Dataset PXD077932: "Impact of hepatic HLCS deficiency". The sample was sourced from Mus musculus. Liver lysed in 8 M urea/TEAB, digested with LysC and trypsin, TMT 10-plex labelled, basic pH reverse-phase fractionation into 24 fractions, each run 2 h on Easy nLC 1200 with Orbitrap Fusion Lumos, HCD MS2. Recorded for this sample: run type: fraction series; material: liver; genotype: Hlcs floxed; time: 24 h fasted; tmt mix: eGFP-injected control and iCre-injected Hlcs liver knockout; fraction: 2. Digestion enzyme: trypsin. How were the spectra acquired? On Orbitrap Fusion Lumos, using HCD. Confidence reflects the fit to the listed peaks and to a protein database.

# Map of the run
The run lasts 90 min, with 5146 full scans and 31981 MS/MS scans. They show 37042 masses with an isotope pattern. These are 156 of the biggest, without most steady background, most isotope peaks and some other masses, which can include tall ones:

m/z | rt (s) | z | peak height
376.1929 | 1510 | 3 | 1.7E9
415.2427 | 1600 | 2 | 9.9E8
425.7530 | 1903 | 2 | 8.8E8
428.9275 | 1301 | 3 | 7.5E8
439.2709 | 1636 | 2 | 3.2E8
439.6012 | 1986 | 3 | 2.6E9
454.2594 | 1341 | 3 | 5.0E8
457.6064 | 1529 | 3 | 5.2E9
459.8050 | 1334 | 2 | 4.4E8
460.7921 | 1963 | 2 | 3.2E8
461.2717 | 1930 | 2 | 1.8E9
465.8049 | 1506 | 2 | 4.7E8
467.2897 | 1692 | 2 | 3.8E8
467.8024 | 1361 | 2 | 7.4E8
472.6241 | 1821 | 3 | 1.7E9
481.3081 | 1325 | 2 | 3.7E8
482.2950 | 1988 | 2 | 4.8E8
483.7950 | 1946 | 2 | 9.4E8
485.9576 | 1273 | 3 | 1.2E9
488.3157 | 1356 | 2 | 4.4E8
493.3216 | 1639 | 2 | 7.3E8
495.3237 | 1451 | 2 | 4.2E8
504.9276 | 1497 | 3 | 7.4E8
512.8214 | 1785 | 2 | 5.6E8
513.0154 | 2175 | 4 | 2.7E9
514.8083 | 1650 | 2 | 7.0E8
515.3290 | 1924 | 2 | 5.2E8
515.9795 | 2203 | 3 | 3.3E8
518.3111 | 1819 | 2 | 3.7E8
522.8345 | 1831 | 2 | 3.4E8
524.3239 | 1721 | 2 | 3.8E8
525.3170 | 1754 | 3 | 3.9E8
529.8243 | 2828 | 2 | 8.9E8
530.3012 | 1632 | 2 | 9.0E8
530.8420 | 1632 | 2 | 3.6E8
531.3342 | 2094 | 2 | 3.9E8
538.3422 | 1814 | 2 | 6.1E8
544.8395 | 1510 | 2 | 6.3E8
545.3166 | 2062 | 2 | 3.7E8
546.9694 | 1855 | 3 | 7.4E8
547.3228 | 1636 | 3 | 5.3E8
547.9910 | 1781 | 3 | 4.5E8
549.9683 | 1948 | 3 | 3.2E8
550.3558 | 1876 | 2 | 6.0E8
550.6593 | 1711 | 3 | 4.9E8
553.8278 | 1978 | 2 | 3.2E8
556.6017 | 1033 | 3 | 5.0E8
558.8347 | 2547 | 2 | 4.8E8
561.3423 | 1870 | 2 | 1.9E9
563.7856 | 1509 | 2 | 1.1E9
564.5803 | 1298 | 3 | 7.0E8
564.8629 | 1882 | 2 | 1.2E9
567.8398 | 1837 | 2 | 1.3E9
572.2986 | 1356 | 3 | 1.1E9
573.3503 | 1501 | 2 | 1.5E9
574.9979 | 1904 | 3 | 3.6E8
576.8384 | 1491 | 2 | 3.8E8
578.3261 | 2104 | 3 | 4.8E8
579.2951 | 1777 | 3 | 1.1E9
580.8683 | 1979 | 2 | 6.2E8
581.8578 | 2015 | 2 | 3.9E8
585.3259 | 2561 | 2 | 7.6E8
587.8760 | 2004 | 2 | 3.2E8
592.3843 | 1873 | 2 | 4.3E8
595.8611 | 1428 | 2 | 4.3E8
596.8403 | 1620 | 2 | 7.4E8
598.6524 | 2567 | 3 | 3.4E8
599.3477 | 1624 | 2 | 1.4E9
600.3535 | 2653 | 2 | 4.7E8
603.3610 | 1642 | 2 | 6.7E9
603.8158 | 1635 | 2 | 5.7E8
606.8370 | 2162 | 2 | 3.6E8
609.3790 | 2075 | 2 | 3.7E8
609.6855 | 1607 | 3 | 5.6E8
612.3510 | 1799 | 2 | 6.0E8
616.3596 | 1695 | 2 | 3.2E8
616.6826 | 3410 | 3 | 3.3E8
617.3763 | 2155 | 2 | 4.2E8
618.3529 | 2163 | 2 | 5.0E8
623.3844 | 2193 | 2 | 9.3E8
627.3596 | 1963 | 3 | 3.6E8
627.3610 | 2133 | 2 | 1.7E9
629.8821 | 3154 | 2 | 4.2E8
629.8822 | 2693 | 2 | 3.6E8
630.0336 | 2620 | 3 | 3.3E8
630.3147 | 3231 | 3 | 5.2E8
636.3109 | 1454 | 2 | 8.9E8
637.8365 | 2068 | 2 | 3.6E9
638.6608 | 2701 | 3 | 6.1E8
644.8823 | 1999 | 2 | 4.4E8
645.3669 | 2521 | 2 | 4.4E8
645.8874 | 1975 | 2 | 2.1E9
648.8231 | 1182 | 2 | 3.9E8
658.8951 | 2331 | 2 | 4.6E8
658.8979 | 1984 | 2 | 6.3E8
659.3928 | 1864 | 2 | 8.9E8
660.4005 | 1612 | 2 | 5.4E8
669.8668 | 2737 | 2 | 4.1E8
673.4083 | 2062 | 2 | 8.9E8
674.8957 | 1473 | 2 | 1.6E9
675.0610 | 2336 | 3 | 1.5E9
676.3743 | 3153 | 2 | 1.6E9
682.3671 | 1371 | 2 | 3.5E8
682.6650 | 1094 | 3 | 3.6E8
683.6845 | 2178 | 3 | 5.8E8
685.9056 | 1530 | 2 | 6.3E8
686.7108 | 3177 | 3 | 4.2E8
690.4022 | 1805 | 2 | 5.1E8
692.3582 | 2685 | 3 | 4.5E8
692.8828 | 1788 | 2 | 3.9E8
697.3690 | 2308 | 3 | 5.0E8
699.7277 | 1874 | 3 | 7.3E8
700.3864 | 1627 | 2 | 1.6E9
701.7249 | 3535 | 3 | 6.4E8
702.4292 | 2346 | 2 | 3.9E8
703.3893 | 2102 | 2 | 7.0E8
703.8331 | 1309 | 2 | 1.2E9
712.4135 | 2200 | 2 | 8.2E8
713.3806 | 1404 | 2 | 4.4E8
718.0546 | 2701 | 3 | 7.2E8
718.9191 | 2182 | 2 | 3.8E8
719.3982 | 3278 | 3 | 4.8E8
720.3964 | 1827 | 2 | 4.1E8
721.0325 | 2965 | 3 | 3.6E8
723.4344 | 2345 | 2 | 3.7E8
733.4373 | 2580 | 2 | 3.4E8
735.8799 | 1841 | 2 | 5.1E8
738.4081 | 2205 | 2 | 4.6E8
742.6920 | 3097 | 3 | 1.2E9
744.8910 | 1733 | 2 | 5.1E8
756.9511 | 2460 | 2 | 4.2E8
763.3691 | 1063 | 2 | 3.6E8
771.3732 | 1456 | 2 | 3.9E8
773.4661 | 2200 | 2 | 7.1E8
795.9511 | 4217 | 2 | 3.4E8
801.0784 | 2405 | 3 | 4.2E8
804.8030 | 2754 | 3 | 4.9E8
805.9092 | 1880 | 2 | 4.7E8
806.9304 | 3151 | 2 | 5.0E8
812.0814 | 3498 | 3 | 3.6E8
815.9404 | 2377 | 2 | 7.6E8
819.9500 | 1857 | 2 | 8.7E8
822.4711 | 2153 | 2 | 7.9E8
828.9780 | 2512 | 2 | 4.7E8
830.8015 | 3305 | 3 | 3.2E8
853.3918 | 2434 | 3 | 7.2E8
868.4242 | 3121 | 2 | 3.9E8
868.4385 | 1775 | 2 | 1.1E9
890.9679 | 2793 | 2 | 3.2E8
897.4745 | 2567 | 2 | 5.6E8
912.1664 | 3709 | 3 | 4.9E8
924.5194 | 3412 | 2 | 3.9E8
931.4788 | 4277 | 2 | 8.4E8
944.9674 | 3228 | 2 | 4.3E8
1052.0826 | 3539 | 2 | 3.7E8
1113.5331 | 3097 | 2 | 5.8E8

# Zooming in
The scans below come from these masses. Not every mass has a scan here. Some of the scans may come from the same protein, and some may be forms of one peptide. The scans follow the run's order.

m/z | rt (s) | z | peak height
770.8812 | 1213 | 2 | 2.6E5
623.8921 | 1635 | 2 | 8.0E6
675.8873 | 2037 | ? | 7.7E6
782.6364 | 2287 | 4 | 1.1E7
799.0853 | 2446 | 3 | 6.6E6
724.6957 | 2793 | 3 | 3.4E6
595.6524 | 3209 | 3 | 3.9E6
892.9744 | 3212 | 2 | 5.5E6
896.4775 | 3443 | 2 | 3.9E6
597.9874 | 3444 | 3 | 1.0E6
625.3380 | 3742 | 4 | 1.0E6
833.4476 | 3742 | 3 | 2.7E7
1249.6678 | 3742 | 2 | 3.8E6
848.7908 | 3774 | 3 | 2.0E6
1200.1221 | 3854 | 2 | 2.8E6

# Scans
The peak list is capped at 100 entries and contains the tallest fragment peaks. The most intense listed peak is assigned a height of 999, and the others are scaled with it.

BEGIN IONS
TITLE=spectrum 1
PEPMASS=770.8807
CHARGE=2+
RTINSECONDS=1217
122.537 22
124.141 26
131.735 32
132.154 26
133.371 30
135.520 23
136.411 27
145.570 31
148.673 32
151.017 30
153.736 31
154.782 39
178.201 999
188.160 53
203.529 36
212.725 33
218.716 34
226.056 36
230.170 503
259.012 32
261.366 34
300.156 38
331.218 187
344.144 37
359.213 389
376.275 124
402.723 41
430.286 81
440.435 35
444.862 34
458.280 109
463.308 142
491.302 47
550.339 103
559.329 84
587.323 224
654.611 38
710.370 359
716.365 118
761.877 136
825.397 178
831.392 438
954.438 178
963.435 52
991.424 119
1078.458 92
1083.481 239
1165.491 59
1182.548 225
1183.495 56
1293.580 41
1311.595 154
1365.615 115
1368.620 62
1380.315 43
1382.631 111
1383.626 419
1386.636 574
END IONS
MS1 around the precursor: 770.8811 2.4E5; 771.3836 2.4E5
Assigned peaks: 230.17 intact tag, 831.39 b5, 359.21 b1, 710.37 y4, 1083.48 y7, 1182.55 y8, 587.32 b3, 331.22 a1, 825.40 y5, 954.44 y6, 463.31 y2, 761.88 precursor-H2O^2, 376.28 y1, 991.42 b6, 716.37 b4, 458.28 b2, 550.34 y3, 1078.46 b7, 559.33 a3, 430.29 a2, 1165.49 b8
First choice: (tmt)-EVEEDC(cam)SSK(tmt)
Est. probability: 99%
Not ruled out: none
Protein: Interferon-induced very large GTPase 1 (Gvin1, Q80SU7)

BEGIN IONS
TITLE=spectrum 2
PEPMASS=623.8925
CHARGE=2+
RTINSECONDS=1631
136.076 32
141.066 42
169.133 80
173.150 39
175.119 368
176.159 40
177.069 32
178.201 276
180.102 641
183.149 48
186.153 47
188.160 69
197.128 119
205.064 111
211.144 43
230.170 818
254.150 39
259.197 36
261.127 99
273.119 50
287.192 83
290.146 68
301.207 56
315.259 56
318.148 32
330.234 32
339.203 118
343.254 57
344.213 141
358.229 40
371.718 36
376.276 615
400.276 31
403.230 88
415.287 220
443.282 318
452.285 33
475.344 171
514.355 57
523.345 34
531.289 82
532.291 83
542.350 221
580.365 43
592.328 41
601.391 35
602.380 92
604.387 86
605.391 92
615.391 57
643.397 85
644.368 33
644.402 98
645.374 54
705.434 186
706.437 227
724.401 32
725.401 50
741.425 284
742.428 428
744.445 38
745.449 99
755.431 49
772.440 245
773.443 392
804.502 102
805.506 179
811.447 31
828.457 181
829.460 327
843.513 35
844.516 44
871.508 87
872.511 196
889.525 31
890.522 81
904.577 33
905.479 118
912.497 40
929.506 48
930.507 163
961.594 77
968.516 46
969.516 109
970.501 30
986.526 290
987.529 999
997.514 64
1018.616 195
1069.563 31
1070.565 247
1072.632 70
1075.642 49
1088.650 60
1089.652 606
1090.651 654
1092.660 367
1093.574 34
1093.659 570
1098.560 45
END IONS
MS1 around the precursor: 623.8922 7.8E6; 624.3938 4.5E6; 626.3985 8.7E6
Assigned peaks: 230.17 intact tag, 376.28 y1, 443.28 b3, 772.44 b6, 542.35 b4, 415.29 a3, 705.43 y4, 475.34 y2, 344.21 b2, 804.50 y5, 871.51 b7, 604.39 y3, 643.40 b5, 287.19 b1, 514.36 a4, 744.45 a6, 259.20 a1, 843.51 a7, 452.29 y6^2
First choice: (tmt)-GGVVTEVK(tmt)
Est. probability: 99%
Not ruled out: none
Protein: Ubiquitin-like modifier-activating enzyme 7 (Uba7, Q9DBK7)

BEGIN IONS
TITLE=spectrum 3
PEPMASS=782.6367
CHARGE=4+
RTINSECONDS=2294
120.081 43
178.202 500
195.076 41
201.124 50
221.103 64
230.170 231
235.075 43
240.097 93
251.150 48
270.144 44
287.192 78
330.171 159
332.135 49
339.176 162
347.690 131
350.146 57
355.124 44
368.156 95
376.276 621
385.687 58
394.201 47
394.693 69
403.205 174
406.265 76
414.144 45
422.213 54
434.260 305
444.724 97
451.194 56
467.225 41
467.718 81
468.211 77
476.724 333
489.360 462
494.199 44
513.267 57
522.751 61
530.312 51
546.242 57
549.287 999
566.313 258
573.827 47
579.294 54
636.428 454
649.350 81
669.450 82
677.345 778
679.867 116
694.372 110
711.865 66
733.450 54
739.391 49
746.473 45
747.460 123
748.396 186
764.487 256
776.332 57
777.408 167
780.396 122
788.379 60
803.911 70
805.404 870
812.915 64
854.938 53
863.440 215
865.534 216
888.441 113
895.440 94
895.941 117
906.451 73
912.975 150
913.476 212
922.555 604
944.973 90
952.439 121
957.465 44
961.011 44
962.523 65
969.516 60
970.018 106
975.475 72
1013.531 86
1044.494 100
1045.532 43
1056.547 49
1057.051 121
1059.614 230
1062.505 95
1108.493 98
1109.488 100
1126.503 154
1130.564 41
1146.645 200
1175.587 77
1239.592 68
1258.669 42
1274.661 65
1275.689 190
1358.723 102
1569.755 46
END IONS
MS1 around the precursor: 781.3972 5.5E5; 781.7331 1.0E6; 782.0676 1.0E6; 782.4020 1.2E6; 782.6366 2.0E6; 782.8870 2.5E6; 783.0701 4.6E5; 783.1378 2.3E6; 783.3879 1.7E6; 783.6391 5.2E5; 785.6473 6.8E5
Assigned peaks: 549.29 b3, 805.40 b5, 677.35 b4, 376.28 y1, 922.56 y6, 489.36 y2, 636.43 y3, 434.26 b2, 764.49 y4, 230.17 intact tag, 1059.61 y7, 865.53 y5, 863.44 y13-CH4SO^2, 913.48 y14-CH4SO^2 isotope, 1146.65 y8, 1275.69 y9, 748.40 y11-CH4SO^2, 777.41 a5, 1126.50 b8, 912.98 y14-CH4SO^2, 747.46 y4-NH3, 780.40 y11^2, 952.44 b6, 895.94 y13^2 isotope, 679.87 y10-CH4SO^2, 888.44 b6-CH4SO, 1358.72 y10-CH4SO, 1109.49 b8-H2O isotope, 1108.49 b8-H2O, 1062.51 b8-CH4SO, 368.16 internal-TEH, 895.44 y13^2, 944.97 y14^2, 649.35 a4, 287.19 b1, 1175.59 b9-CH4SO, 406.27 a2, 975.48 b7-CH4SO, 1239.59 b9, 711.87 y10^2, 1274.66 b10-CH4SO, 788.38 b5-NH3, 350.15 internal-TEH-H2O, 530.31 y7^2, 201.12 internal-SL, 573.83 y8^2, 414.14 internal-EHM(ox), 746.47 y4-H2O, 235.08 internal-M(ox)S, 120.08 Imm-F, 1258.67 y9-NH3, 467.23 internal-VTEH
First choice: (tmt)-GFDQQM(ox)SSLVTEHM(ox)ESHGTQFLK(tmt)
Est. probability: 99%
Not ruled out: none
Protein: Thioredoxin reductase 2, mitochondrial (Txnrd2, Q9JLT4)

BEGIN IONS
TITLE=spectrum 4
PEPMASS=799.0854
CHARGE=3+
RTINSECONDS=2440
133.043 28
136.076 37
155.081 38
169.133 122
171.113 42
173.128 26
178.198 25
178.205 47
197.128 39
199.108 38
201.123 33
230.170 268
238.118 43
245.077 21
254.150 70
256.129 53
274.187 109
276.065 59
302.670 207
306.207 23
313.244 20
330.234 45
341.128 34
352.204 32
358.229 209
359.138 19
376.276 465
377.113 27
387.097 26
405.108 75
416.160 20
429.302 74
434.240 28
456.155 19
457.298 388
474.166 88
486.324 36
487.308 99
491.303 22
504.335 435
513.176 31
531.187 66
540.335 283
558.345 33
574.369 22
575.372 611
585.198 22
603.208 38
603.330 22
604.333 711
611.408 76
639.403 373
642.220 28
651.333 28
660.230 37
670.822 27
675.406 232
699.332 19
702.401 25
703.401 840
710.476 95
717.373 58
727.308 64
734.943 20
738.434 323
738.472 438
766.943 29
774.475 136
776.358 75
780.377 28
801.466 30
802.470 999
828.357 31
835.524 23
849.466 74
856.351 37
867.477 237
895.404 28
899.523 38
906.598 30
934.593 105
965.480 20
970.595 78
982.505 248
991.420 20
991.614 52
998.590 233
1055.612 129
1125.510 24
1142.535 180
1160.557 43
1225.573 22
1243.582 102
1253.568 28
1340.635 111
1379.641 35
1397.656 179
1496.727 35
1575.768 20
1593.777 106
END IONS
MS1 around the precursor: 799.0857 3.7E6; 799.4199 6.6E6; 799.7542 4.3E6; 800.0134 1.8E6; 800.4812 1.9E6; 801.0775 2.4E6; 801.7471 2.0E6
Assigned peaks: 802.47 b5, 703.40 b4, 604.33 b3, 575.37 y3, 376.28 y1, 738.47 b5-CH4SO, 504.34 y2, 457.30 b2, 639.40 b4-CH4SO, 738.43 y4, 540.34 b3-CH4SO, 230.17 intact tag, 982.51 y6, 867.48 y5, 998.59 b7, 675.41 a4, 358.23 b1, 1142.54 y7, 1397.66 y10, 774.48 a5, 1055.61 b8, 169.13 internal-VP-CO, 1340.64 y9, 1593.78 y12, 934.59 b7-CH4SO, 1243.58 y8, 487.31 y2-NH3, 474.17 internal-PTC(cam)D, 970.60 a7, 405.11 internal-C(cam)DE, 429.30 a2, 849.47 y5-H2O, 254.15 internal-PVG, 276.07 internal-C(cam)D, 256.13 internal-GPT, 991.61 b8-CH4SO, 330.23 a1, 238.12 internal-GPT-H2O, 171.11 internal-PT-CO, 197.13 internal-VP, 603.21 internal-PTC(cam)DE, 155.08 internal-GP, 899.52 b6, 199.11 internal-PT, 136.08 Imm-Y, 486.32 y2-H2O, 1496.73 y11, 1379.64 y10-H2O, 341.13 internal-PTC(cam)-H2O, 558.35 y3-NH3, 133.04 Imm-C(cam), 434.24 y5^2, 377.11 internal-TC(cam)D, 670.82 y9^2, 387.10 internal-C(cam)DE-H2O, 1125.51 y7-NH3, 835.52 b6-CH4SO, 1225.57 y8-H2O, 245.08 internal-DE, 416.16 internal-GPTC(cam), 1575.77 y12-H2O, 965.48 y6-NH3, 699.33 y10^2, 359.14 internal-PTC(cam)
First choice: (tmt)-QVM(ox)VVPVGPTC(cam)DEYAQK(tmt)
Est. probability: 99%
Not ruled out: none
Protein: Threonine--tRNA ligase 1, cytoplasmic (Tars1, Q9D0R2)

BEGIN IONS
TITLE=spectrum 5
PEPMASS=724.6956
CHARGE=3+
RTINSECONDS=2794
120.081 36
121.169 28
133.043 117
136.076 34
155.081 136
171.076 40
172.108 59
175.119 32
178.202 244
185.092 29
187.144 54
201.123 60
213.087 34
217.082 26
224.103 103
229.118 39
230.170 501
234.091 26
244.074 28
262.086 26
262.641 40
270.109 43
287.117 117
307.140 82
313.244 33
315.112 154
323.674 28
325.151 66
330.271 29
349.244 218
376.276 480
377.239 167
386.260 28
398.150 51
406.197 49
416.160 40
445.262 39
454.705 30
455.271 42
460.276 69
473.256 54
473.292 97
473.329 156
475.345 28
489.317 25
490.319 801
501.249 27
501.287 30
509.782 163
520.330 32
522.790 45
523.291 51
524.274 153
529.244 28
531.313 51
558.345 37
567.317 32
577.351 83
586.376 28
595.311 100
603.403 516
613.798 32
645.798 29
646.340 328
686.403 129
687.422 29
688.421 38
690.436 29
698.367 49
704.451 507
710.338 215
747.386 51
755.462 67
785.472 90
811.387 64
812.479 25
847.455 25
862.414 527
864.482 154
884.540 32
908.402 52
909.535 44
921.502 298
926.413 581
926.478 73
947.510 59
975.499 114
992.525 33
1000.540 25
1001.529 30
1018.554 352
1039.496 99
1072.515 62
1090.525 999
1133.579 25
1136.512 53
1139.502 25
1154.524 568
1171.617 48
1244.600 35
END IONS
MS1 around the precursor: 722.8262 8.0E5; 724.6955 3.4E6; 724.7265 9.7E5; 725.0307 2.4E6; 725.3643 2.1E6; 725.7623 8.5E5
Assigned peaks: 1090.53 b8-CH4SO, 490.32 y2, 926.41 b6, 1154.52 b8, 862.41 b6-CH4SO, 603.40 y3, 704.45 y4, 230.17 intact tag, 376.28 y1, 1018.55 y7, 646.34 b4-CH4SO, 921.50 y6, 349.24 a1, 710.34 b4, 377.24 b1, 509.78 y7^2, 315.11 internal-PGC(cam), 864.48 y5, 524.27 b2, 155.08 internal-PG, 133.04 Imm-C(cam), 975.50 b7-CH4SO, 595.31 b3, 1039.50 b7, 473.29 y2-NH3, 460.28 b2-CH4SO, 811.39 b5, 201.12 internal-DL-CO, 1136.51 b8-H2O, 908.40 b6-H2O, 531.31 b3-CH4SO, 747.39 b5-CH4SO, 270.11 internal-DPG, 416.16 internal-PGC(cam)T, 229.12 internal-DL, 120.08 Imm-F, 1244.60 b10-CH4SO, 213.09 internal-DP, 567.32 a3, 1001.53 y7-NH3, 185.09 internal-DP-CO, 687.42 y4-NH3, 586.38 y3-NH3, 244.07 internal-C(cam)T-H2O, 529.24 internal-PGC(cam)TL, 217.08 internal-DT, 234.09 internal-C(cam)T-CO, 262.09 internal-C(cam)T, 1000.54 y7-H2O, 847.46 y5-NH3, 1133.58 y8
First choice: (tmt)-FM(ox)ADTDLDPGC(cam)TLNK(tmt)
Est. probability: 99%
Not ruled out: none
Protein: Threonine--tRNA ligase 1, cytoplasmic (Tars1, Q9D0R2)

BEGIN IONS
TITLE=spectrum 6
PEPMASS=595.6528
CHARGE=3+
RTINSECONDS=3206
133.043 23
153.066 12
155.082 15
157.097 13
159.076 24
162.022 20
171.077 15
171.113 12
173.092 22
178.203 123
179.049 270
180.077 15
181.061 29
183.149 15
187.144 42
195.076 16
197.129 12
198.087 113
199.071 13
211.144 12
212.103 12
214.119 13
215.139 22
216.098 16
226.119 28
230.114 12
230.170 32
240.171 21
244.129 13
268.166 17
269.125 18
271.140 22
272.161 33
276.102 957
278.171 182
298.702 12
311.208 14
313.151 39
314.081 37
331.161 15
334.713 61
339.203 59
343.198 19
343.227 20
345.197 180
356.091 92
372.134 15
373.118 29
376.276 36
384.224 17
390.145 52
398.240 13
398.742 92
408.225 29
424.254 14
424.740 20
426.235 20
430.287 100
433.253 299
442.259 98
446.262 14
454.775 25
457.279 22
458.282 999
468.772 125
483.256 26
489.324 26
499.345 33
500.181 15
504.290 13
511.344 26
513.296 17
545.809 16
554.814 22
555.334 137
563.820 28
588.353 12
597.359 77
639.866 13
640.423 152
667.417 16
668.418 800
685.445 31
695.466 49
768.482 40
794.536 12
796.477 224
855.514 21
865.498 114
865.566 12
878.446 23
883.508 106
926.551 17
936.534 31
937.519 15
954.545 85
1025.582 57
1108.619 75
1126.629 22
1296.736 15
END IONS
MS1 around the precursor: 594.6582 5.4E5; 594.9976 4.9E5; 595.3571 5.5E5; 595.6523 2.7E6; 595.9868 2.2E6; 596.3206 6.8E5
Assigned peaks: 458.28 b2, 276.10 y2, 668.42 b4, 179.05 y1, 796.48 b5, 345.20 b1, 640.42 a4, 555.33 b3, 865.50 b6-H2O, 198.09 internal-QS-H2O, 883.51 b6, 430.29 a2, 954.55 b7, 1108.62 b9-H2O, 339.20 internal-PLQ, 1025.58 b8, 390.15 y3, 187.14 internal-TL-CO, 768.48 a5, 272.16 internal-TLG, 230.17 intact tag, 936.53 b7-H2O, 373.12 y3-NH3, 226.12 internal-AAT-H2O, 159.08 internal-SA, 133.04 Imm-C(cam), 173.09 internal-AT, 1126.63 b9, 271.14 internal-GVN, 215.14 internal-TL, 855.51 a6, 426.24 internal-PLQS, 343.20 internal-ATLG, 384.22 internal-LGVN, 926.55 a7, 216.10 internal-QS, 331.16 internal-SAAT, 372.13 y3-H2O, 155.08 internal-AT-H2O, 183.15 internal-IP-CO, 1296.74 b11, 937.52 b7-NH3, 214.12 internal-VN, 157.10 internal-GV, 244.13 internal-AAT, 171.11 internal-LG, 211.14 internal-IP, 212.10 internal-NP, 230.11 internal-SAA, 197.13 internal-TL-H2O
First choice: (tmt)-DIPLQSAATLGVNPC(cam)
Est. probability: 99%
Not ruled out: none
Protein: Enoyl-[acyl-carrier-protein] reductase, mitochondrial (Mecr, Q9DCS3)

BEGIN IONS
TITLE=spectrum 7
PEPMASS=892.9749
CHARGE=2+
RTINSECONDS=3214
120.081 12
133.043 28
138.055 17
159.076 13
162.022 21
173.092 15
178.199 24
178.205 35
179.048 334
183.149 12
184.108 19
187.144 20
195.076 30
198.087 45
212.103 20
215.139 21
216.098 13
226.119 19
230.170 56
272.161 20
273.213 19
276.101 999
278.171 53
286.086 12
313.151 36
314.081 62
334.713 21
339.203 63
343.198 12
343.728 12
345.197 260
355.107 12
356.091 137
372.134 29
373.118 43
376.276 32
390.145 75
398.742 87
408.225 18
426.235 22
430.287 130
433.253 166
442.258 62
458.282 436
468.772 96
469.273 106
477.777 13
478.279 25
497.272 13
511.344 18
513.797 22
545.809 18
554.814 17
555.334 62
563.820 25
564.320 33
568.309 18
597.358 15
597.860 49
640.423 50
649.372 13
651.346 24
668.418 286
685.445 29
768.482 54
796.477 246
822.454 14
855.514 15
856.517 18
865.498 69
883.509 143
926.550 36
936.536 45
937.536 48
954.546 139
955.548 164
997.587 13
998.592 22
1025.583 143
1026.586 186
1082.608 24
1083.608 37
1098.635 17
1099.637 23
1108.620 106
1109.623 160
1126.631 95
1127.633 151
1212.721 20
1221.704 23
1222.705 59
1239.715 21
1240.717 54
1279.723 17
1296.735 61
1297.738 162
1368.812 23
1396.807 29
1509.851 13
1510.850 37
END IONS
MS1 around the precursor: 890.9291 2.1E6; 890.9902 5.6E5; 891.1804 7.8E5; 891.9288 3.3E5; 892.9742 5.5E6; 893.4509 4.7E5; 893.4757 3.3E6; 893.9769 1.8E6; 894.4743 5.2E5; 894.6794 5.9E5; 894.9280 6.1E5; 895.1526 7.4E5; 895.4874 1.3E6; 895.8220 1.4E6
Same neutral mass as scan 6, at another charge and at about the same time. Recurring here: that scan's b6, b7, b8, b9, b11, y1, y2 and y3.
Assigned peaks: 276.10 y2, 458.28 b2, 179.05 y1, 668.42 b4, 345.20 b1, 796.48 b5, 955.55 b7 isotope, 883.51 b6, 1025.58 b8, 954.55 b7, 430.29 a2, 1108.62 b9-H2O, 1126.63 b9, 390.15 y3, 865.50 b6-H2O, 339.20 internal-PLQ, 555.33 b3, 1296.74 b11, 230.17 intact tag, 768.48 a5, 640.42 a4, 937.54 b7-H2O isotope, 198.09 internal-QS-H2O, 936.54 b7-H2O, 373.12 y3-NH3, 926.55 a7, 372.13 y3-H2O, 133.04 Imm-C(cam), 1099.64 a9 isotope, 1221.70 b10-H2O, 426.24 internal-PLQS, 1239.72 b10, 215.14 internal-TL, 187.14 internal-TL-CO, 212.10 internal-NP, 272.16 internal-TLG, 184.11 internal-NP-CO, 568.31 internal-PLQSAA, 1098.64 a9, 855.51 a6, 173.09 internal-AT, 997.59 a8, 159.08 internal-SA, 497.27 internal-PLQSA, 216.10 internal-QS, 1509.85 b13, 343.20 internal-ATLG
First choice: (tmt)-DIPLQSAATLGVNPC(cam)
Est. probability: 99%
Not ruled out: none
Protein: Enoyl-[acyl-carrier-protein] reductase, mitochondrial (Mecr, Q9DCS3)

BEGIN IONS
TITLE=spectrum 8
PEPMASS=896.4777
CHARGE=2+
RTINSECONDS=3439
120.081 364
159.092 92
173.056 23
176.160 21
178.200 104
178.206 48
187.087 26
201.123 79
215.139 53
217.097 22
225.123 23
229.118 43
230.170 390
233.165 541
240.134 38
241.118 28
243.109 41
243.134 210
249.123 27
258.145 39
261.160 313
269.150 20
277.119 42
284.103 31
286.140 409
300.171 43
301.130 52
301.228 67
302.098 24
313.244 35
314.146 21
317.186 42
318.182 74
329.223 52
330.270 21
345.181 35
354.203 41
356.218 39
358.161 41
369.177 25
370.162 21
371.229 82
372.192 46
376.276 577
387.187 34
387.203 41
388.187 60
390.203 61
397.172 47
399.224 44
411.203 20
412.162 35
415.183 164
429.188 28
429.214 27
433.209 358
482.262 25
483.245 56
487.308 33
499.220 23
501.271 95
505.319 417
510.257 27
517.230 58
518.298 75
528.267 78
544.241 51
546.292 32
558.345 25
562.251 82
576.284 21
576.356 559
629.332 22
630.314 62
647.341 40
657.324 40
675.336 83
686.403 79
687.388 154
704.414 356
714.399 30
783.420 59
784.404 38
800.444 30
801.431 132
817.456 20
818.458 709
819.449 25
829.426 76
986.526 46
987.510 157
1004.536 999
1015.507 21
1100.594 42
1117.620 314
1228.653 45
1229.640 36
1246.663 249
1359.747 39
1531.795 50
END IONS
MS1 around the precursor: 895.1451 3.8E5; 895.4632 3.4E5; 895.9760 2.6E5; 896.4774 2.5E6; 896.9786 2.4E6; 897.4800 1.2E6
Assigned peaks: 1004.54 y6, 818.46 y5, 376.28 y1, 576.36 y3, 233.17 a2, 505.32 y2, 286.14 internal-LGD, 230.17 intact tag, 120.08 Imm-F, 433.21 b4, 704.41 y4, 1117.62 y7, 261.16 b2, 1246.66 y8, 243.13 internal-IE, 415.18 internal-GDIE, 987.51 y6-NH3, 687.39 y4-NH3, 801.43 y5-NH3, 159.09 Imm-W, 675.34 b6, 686.40 y4-H2O, 201.12 internal-DI-CO, 518.30 a5, 318.18 b3, 215.14 internal-IE-CO, 301.13 internal-WN, 1531.80 y11, 986.53 y6-H2O, 1228.65 y8-H2O, 399.22 internal-LGDI, 229.12 internal-DI, 300.17 b3-H2O, 1100.59 y7-NH3, 358.16 internal-DIE, 243.11 internal-NQ, 647.34 a6, 657.32 b6-H2O, 356.22 internal-IEI, 1359.75 y9, 1229.64 y8-NH3, 487.31 y2-H2O, 546.29 b5, 800.44 y5-H2O, 429.19 internal-WNQ, 429.21 internal-EIW, 558.35 y3-H2O, 173.06 internal-GD, 225.12 internal-IE-H2O, 314.15 internal-NQA, 411.20 internal-EIW-H2O
First choice: FLGDIEIWNQAEK(tmt)
Est. probability: 99%
Not ruled out: none
Protein: Threonine--tRNA ligase 1, cytoplasmic (Tars1, Q9D0R2)

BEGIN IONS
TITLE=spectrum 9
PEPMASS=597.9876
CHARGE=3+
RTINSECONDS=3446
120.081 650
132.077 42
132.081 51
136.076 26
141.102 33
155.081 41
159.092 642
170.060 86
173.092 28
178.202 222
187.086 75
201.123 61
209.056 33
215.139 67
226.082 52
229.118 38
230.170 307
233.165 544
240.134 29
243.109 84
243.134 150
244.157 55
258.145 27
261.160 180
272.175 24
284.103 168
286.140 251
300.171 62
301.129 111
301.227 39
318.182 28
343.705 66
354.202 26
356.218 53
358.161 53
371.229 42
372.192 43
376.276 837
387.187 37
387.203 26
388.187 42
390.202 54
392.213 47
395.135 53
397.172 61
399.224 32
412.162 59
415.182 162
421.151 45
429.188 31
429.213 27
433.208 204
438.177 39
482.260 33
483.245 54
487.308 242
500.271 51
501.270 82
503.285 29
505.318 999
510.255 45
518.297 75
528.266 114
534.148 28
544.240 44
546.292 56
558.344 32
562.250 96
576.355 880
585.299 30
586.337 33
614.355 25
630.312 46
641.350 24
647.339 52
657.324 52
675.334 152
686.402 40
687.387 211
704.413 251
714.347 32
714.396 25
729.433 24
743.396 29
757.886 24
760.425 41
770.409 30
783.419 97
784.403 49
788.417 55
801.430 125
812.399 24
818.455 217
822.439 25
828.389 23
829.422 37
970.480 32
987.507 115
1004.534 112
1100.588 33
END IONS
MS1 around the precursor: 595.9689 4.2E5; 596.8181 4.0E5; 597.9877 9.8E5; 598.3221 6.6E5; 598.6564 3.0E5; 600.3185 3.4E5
Same neutral mass as scan 8, in a different charge state and at about the same time. The peaks in common include that scan's b5, b6, y1, y2, y3, y4, y5 and y6.
Assigned peaks: 505.32 y2, 576.36 y3, 376.28 y1, 120.08 Imm-F, 159.09 Imm-W, 233.17 a2, 230.17 intact tag, 286.14 internal-LGD, 704.41 y4, 487.31 y2-H2O, 818.46 y5, 687.39 y4-NH3, 433.21 b4, 261.16 b2, 415.18 internal-GDIE, 675.33 b6, 243.13 internal-IE, 801.43 y5-NH3, 987.51 y6-NH3, 1004.53 y6, 301.13 internal-WN, 243.11 internal-NQ, 518.30 a5, 215.14 internal-IE-CO, 343.71 y4-H2O^2, 300.17 b3-H2O, 201.12 internal-DI-CO, 546.29 b5, 788.42 b7, 244.16 y2-H2O^2, 356.22 internal-IEI, 358.16 internal-DIE, 647.34 a6, 657.32 b6-H2O, 760.43 a7, 686.40 y4-H2O, 229.12 internal-DI, 1100.59 y7-NH3, 558.34 y3-H2O, 399.22 internal-LGDI, 429.19 internal-WNQ, 770.41 b7-H2O, 318.18 b3, 429.21 internal-EIW, 757.89 y11-NH3^2
First choice: FLGDIEIWNQAEK(tmt)
Est. probability: 99%
Not ruled out: none
Protein: Threonine--tRNA ligase 1, cytoplasmic (Tars1, Q9D0R2)

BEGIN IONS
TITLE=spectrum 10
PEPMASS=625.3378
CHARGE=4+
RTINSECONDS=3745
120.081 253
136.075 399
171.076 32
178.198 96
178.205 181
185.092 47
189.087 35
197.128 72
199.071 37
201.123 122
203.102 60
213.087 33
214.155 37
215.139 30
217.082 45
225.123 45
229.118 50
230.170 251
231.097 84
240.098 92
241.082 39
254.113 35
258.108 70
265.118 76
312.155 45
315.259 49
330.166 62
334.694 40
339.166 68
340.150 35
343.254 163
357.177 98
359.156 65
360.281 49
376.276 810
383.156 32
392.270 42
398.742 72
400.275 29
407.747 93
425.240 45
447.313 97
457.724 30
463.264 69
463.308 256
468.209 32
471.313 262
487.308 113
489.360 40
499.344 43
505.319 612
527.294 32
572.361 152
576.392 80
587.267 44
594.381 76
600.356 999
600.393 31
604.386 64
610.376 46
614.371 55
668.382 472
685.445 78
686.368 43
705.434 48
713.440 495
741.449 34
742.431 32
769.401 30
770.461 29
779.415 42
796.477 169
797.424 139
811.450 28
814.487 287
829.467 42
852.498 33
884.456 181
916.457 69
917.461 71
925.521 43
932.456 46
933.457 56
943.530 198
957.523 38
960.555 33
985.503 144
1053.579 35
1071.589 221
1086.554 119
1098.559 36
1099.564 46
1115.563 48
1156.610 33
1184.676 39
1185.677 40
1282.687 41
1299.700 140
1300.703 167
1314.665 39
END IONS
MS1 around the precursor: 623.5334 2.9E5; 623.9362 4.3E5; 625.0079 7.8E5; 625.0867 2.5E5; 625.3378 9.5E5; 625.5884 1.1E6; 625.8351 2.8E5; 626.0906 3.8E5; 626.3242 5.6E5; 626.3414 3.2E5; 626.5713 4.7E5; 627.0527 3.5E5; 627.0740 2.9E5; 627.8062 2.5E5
Assigned peaks: 600.36 b3, 376.28 y1, 505.32 y2, 713.44 b4, 668.38 y3, 136.08 Imm-Y, 814.49 b5, 471.31 b2, 230.17 intact tag, 1071.59 b7, 943.53 b6, 884.46 y5, 796.48 b5-H2O, 1300.70 b9 isotope, 343.25 b1, 572.36 a3, 985.50 y6, 1299.70 b9, 797.42 y4, 201.12 internal-LD-CO, 1086.55 y7, 487.31 y2-H2O, 357.18 internal-QLD, 240.10 internal-QE-H2O, 231.10 internal-TE, 685.45 a4, 197.13 internal-IT-H2O, 258.11 internal-QE, 359.16 internal-TEQ, 330.17 internal-DIT, 203.10 internal-TT, 229.12 internal-LD, 315.26 a1, 185.09 internal-TT-H2O, 312.16 internal-DIT-H2O, 217.08 internal-SE, 925.52 b6-H2O, 779.42 y4-H2O, 334.69 y3^2, 1185.68 b8 isotope, 1314.67 y9, 1184.68 b8, 199.07 internal-SE-H2O, 1053.58 b7-H2O, 189.09 internal-TS, 213.09 internal-TE-H2O, 171.08 internal-TS-H2O, 769.40 y11-H2O^2, 215.14 internal-IT
First choice: (tmt)-IQEITEQLDITTSEYEK(tmt)
Est. probability: 99%
Not ruled out: none
Protein: 60 kDa heat shock protein, mitochondrial (Hspd1, P63038)

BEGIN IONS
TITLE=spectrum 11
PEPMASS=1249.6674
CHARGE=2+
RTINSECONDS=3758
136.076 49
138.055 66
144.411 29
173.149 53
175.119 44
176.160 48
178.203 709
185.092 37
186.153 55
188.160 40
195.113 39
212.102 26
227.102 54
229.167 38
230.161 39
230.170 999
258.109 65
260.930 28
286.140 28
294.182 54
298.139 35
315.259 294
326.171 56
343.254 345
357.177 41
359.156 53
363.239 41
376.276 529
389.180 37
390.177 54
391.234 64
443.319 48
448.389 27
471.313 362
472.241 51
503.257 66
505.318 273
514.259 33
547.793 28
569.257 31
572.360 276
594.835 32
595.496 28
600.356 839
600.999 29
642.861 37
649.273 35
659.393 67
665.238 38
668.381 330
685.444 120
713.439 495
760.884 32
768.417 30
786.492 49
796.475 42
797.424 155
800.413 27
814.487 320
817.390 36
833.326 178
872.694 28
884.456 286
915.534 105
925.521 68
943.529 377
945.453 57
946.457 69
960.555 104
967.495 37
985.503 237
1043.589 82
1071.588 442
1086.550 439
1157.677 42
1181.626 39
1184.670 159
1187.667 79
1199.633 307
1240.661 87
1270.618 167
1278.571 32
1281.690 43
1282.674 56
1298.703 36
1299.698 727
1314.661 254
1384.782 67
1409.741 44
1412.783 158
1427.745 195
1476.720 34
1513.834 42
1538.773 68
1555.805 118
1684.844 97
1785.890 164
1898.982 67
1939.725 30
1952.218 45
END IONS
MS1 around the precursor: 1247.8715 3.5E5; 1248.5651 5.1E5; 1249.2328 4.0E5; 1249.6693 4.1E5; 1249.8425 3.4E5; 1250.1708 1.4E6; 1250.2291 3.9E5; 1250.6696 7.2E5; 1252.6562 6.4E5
The same neutral mass as scan 10, at another charge and at about the same time. Shared peaks include that scan's y1, y2, y3, y4, y5, y6, y7 and y9.
Assigned peaks: 230.17 intact tag, 600.36 b3, 1299.70 b9, 376.28 y1, 713.44 b4, 1071.59 b7, 1086.55 y7, 943.53 b6, 471.31 b2, 343.25 b1, 668.38 y3, 814.49 b5, 1199.63 y8, 315.26 a1, 884.46 y5, 572.36 a3, 505.32 y2, 1314.66 y9, 985.50 y6, 1427.75 y10, 1785.89 y13, 1184.67 b8, 1412.78 b10, 797.42 y4, 685.44 a4, 1555.81 y11, 915.53 a6, 1684.84 y12, 1240.66 precursor-H2O^2, 1043.59 a7, 1538.77 y11-NH3, 925.52 b6-H2O, 1384.78 a10, 1898.98 y14, 258.11 internal-QE, 1282.67 b9-NH3, 359.16 internal-TEQ, 472.24 internal-QEIT, 136.08 Imm-Y, 786.49 a5, 443.32 a2, 1409.74 y10-H2O, 1281.69 b9-H2O, 796.48 b5-H2O, 1513.83 b11, 357.18 internal-QLD, 1181.63 y8-H2O, 967.50 y6-H2O
First choice: (tmt)-IQEITEQLDITTSEYEK(tmt)
Est. probability: 99%
Not ruled out: none
Protein: 60 kDa heat shock protein, mitochondrial (Hspd1, P63038)

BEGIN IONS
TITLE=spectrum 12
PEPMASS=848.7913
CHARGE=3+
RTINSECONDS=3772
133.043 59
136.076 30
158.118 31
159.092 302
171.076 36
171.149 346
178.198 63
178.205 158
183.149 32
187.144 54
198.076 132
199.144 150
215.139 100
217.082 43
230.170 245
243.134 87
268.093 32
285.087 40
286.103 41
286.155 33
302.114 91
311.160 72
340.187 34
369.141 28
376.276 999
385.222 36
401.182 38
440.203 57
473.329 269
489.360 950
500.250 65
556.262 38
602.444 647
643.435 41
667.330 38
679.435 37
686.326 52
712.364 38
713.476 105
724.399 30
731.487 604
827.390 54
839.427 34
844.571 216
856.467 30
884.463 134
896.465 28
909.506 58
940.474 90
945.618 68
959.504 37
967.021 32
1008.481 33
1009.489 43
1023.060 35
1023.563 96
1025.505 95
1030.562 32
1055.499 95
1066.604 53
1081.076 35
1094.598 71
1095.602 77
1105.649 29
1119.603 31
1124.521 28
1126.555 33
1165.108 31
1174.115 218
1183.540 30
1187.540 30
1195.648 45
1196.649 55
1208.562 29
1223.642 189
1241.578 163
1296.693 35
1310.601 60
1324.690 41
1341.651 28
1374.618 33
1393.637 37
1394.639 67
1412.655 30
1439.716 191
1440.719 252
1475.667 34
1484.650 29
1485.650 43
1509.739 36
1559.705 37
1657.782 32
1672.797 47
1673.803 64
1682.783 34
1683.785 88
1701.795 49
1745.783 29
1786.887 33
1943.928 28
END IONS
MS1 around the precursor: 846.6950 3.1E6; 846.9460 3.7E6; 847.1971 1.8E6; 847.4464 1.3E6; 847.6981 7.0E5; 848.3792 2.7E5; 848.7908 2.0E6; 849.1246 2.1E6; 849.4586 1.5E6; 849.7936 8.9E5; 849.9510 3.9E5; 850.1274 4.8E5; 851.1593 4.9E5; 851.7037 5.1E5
Assigned peaks: 376.28 y1, 489.36 y2, 602.44 y3, 731.49 y4, 171.15 a2, 159.09 Imm-W, 1440.72 b12 isotope, 230.17 intact tag, 844.57 y5, 1439.72 b12, 1223.64 b10, 199.14 b2, 884.46 b7, 713.48 y4-H2O, 215.14 internal-TL, 302.11 internal-WD, 243.13 internal-LE, 1095.60 b9 isotope, 1094.60 b9, 945.62 y6, 500.25 b4, 133.04 Imm-C(cam), 1196.65 a10 isotope, 187.14 internal-TL-CO, 1066.60 a9, 1195.65 a10, 217.08 internal-TD, 1324.69 b11, 556.26 internal-PLETD, 401.18 internal-VWD, 385.22 b3, 1296.69 a11, 1023.06 y15^2, 340.19 internal-PLE, 1682.78 b14-H2O, 286.16 internal-VW, 1165.11 y17-NH3^2, 856.47 a7, 1105.65 y7
First choice: VVWDLDRPLETDC(cam)TLELLK(tmt)
Est. probability: 99%
Not ruled out: none
Protein: Threonine--tRNA ligase 1, cytoplasmic (Tars1, Q9D0R2)

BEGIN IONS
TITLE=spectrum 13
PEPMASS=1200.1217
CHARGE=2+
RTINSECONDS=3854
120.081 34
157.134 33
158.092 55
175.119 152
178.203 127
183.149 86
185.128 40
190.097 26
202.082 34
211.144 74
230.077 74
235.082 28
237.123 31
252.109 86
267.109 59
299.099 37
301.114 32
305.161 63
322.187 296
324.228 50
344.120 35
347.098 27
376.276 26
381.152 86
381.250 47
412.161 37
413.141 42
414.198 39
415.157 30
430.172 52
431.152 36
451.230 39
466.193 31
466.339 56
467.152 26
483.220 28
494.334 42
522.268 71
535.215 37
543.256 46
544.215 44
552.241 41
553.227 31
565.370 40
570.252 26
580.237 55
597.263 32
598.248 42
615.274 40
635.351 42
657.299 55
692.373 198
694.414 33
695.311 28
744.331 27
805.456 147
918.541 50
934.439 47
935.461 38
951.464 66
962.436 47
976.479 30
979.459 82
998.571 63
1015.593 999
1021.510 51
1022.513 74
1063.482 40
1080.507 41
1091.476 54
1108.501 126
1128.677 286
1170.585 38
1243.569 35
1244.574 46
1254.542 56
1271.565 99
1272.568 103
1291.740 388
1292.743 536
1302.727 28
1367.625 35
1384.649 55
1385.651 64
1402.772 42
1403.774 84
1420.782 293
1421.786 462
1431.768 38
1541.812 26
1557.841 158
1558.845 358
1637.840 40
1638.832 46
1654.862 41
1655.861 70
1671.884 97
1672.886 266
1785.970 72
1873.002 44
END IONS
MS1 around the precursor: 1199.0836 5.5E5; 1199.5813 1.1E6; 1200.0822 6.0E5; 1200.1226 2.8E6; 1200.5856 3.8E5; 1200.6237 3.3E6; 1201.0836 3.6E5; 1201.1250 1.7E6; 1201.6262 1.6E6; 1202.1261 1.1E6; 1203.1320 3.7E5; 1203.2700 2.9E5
Assigned peaks: nothing assigned
First choice: no peptide assigned

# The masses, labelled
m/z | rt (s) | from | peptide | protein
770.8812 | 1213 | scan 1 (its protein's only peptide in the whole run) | (tmt)-EVEEDC(cam)SSK(tmt) | Gvin1 (rests on one peptide)
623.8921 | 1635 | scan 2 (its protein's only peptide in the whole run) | (tmt)-GGVVTEVK(tmt) | Uba7 (rests on one peptide)
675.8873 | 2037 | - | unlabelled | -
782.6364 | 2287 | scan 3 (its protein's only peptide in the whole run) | (tmt)-GFDQQM(ox)SSLVTEHM(ox)ESHGTQFLK(tmt) | Txnrd2 (rests on one peptide)
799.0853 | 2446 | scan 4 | (tmt)-QVM(ox)VVPVGPTC(cam)DEYAQK(tmt) | Tars1
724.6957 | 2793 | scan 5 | (tmt)-FM(ox)ADTDLDPGC(cam)TLNK(tmt) | Tars1
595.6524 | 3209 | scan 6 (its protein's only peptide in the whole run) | (tmt)-DIPLQSAATLGVNPC(cam) | Mecr (rests on one peptide)
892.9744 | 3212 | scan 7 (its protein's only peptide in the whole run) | (tmt)-DIPLQSAATLGVNPC(cam) | Mecr (rests on one peptide)
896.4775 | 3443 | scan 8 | FLGDIEIWNQAEK(tmt) | Tars1
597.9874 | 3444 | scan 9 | FLGDIEIWNQAEK(tmt) | Tars1
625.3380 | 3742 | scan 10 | (tmt)-IQEITEQLDITTSEYEK(tmt) | Hspd1
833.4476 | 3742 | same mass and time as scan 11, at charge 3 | (tmt)-IQEITEQLDITTSEYEK(tmt) | Hspd1
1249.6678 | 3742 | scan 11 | (tmt)-IQEITEQLDITTSEYEK(tmt) | Hspd1
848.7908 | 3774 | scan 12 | VVWDLDRPLETDC(cam)TLELLK(tmt) | Tars1
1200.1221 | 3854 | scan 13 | unlabelled | -

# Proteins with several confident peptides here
- Scans 4, 5, 8, 9 and 12: 4 peptides of Threonine--tRNA ligase 1, cytoplasmic (Tars1, Q9D0R2). These scans cover residues 124-142, 504-516, 619-635 and 645-659 of its 722 residues.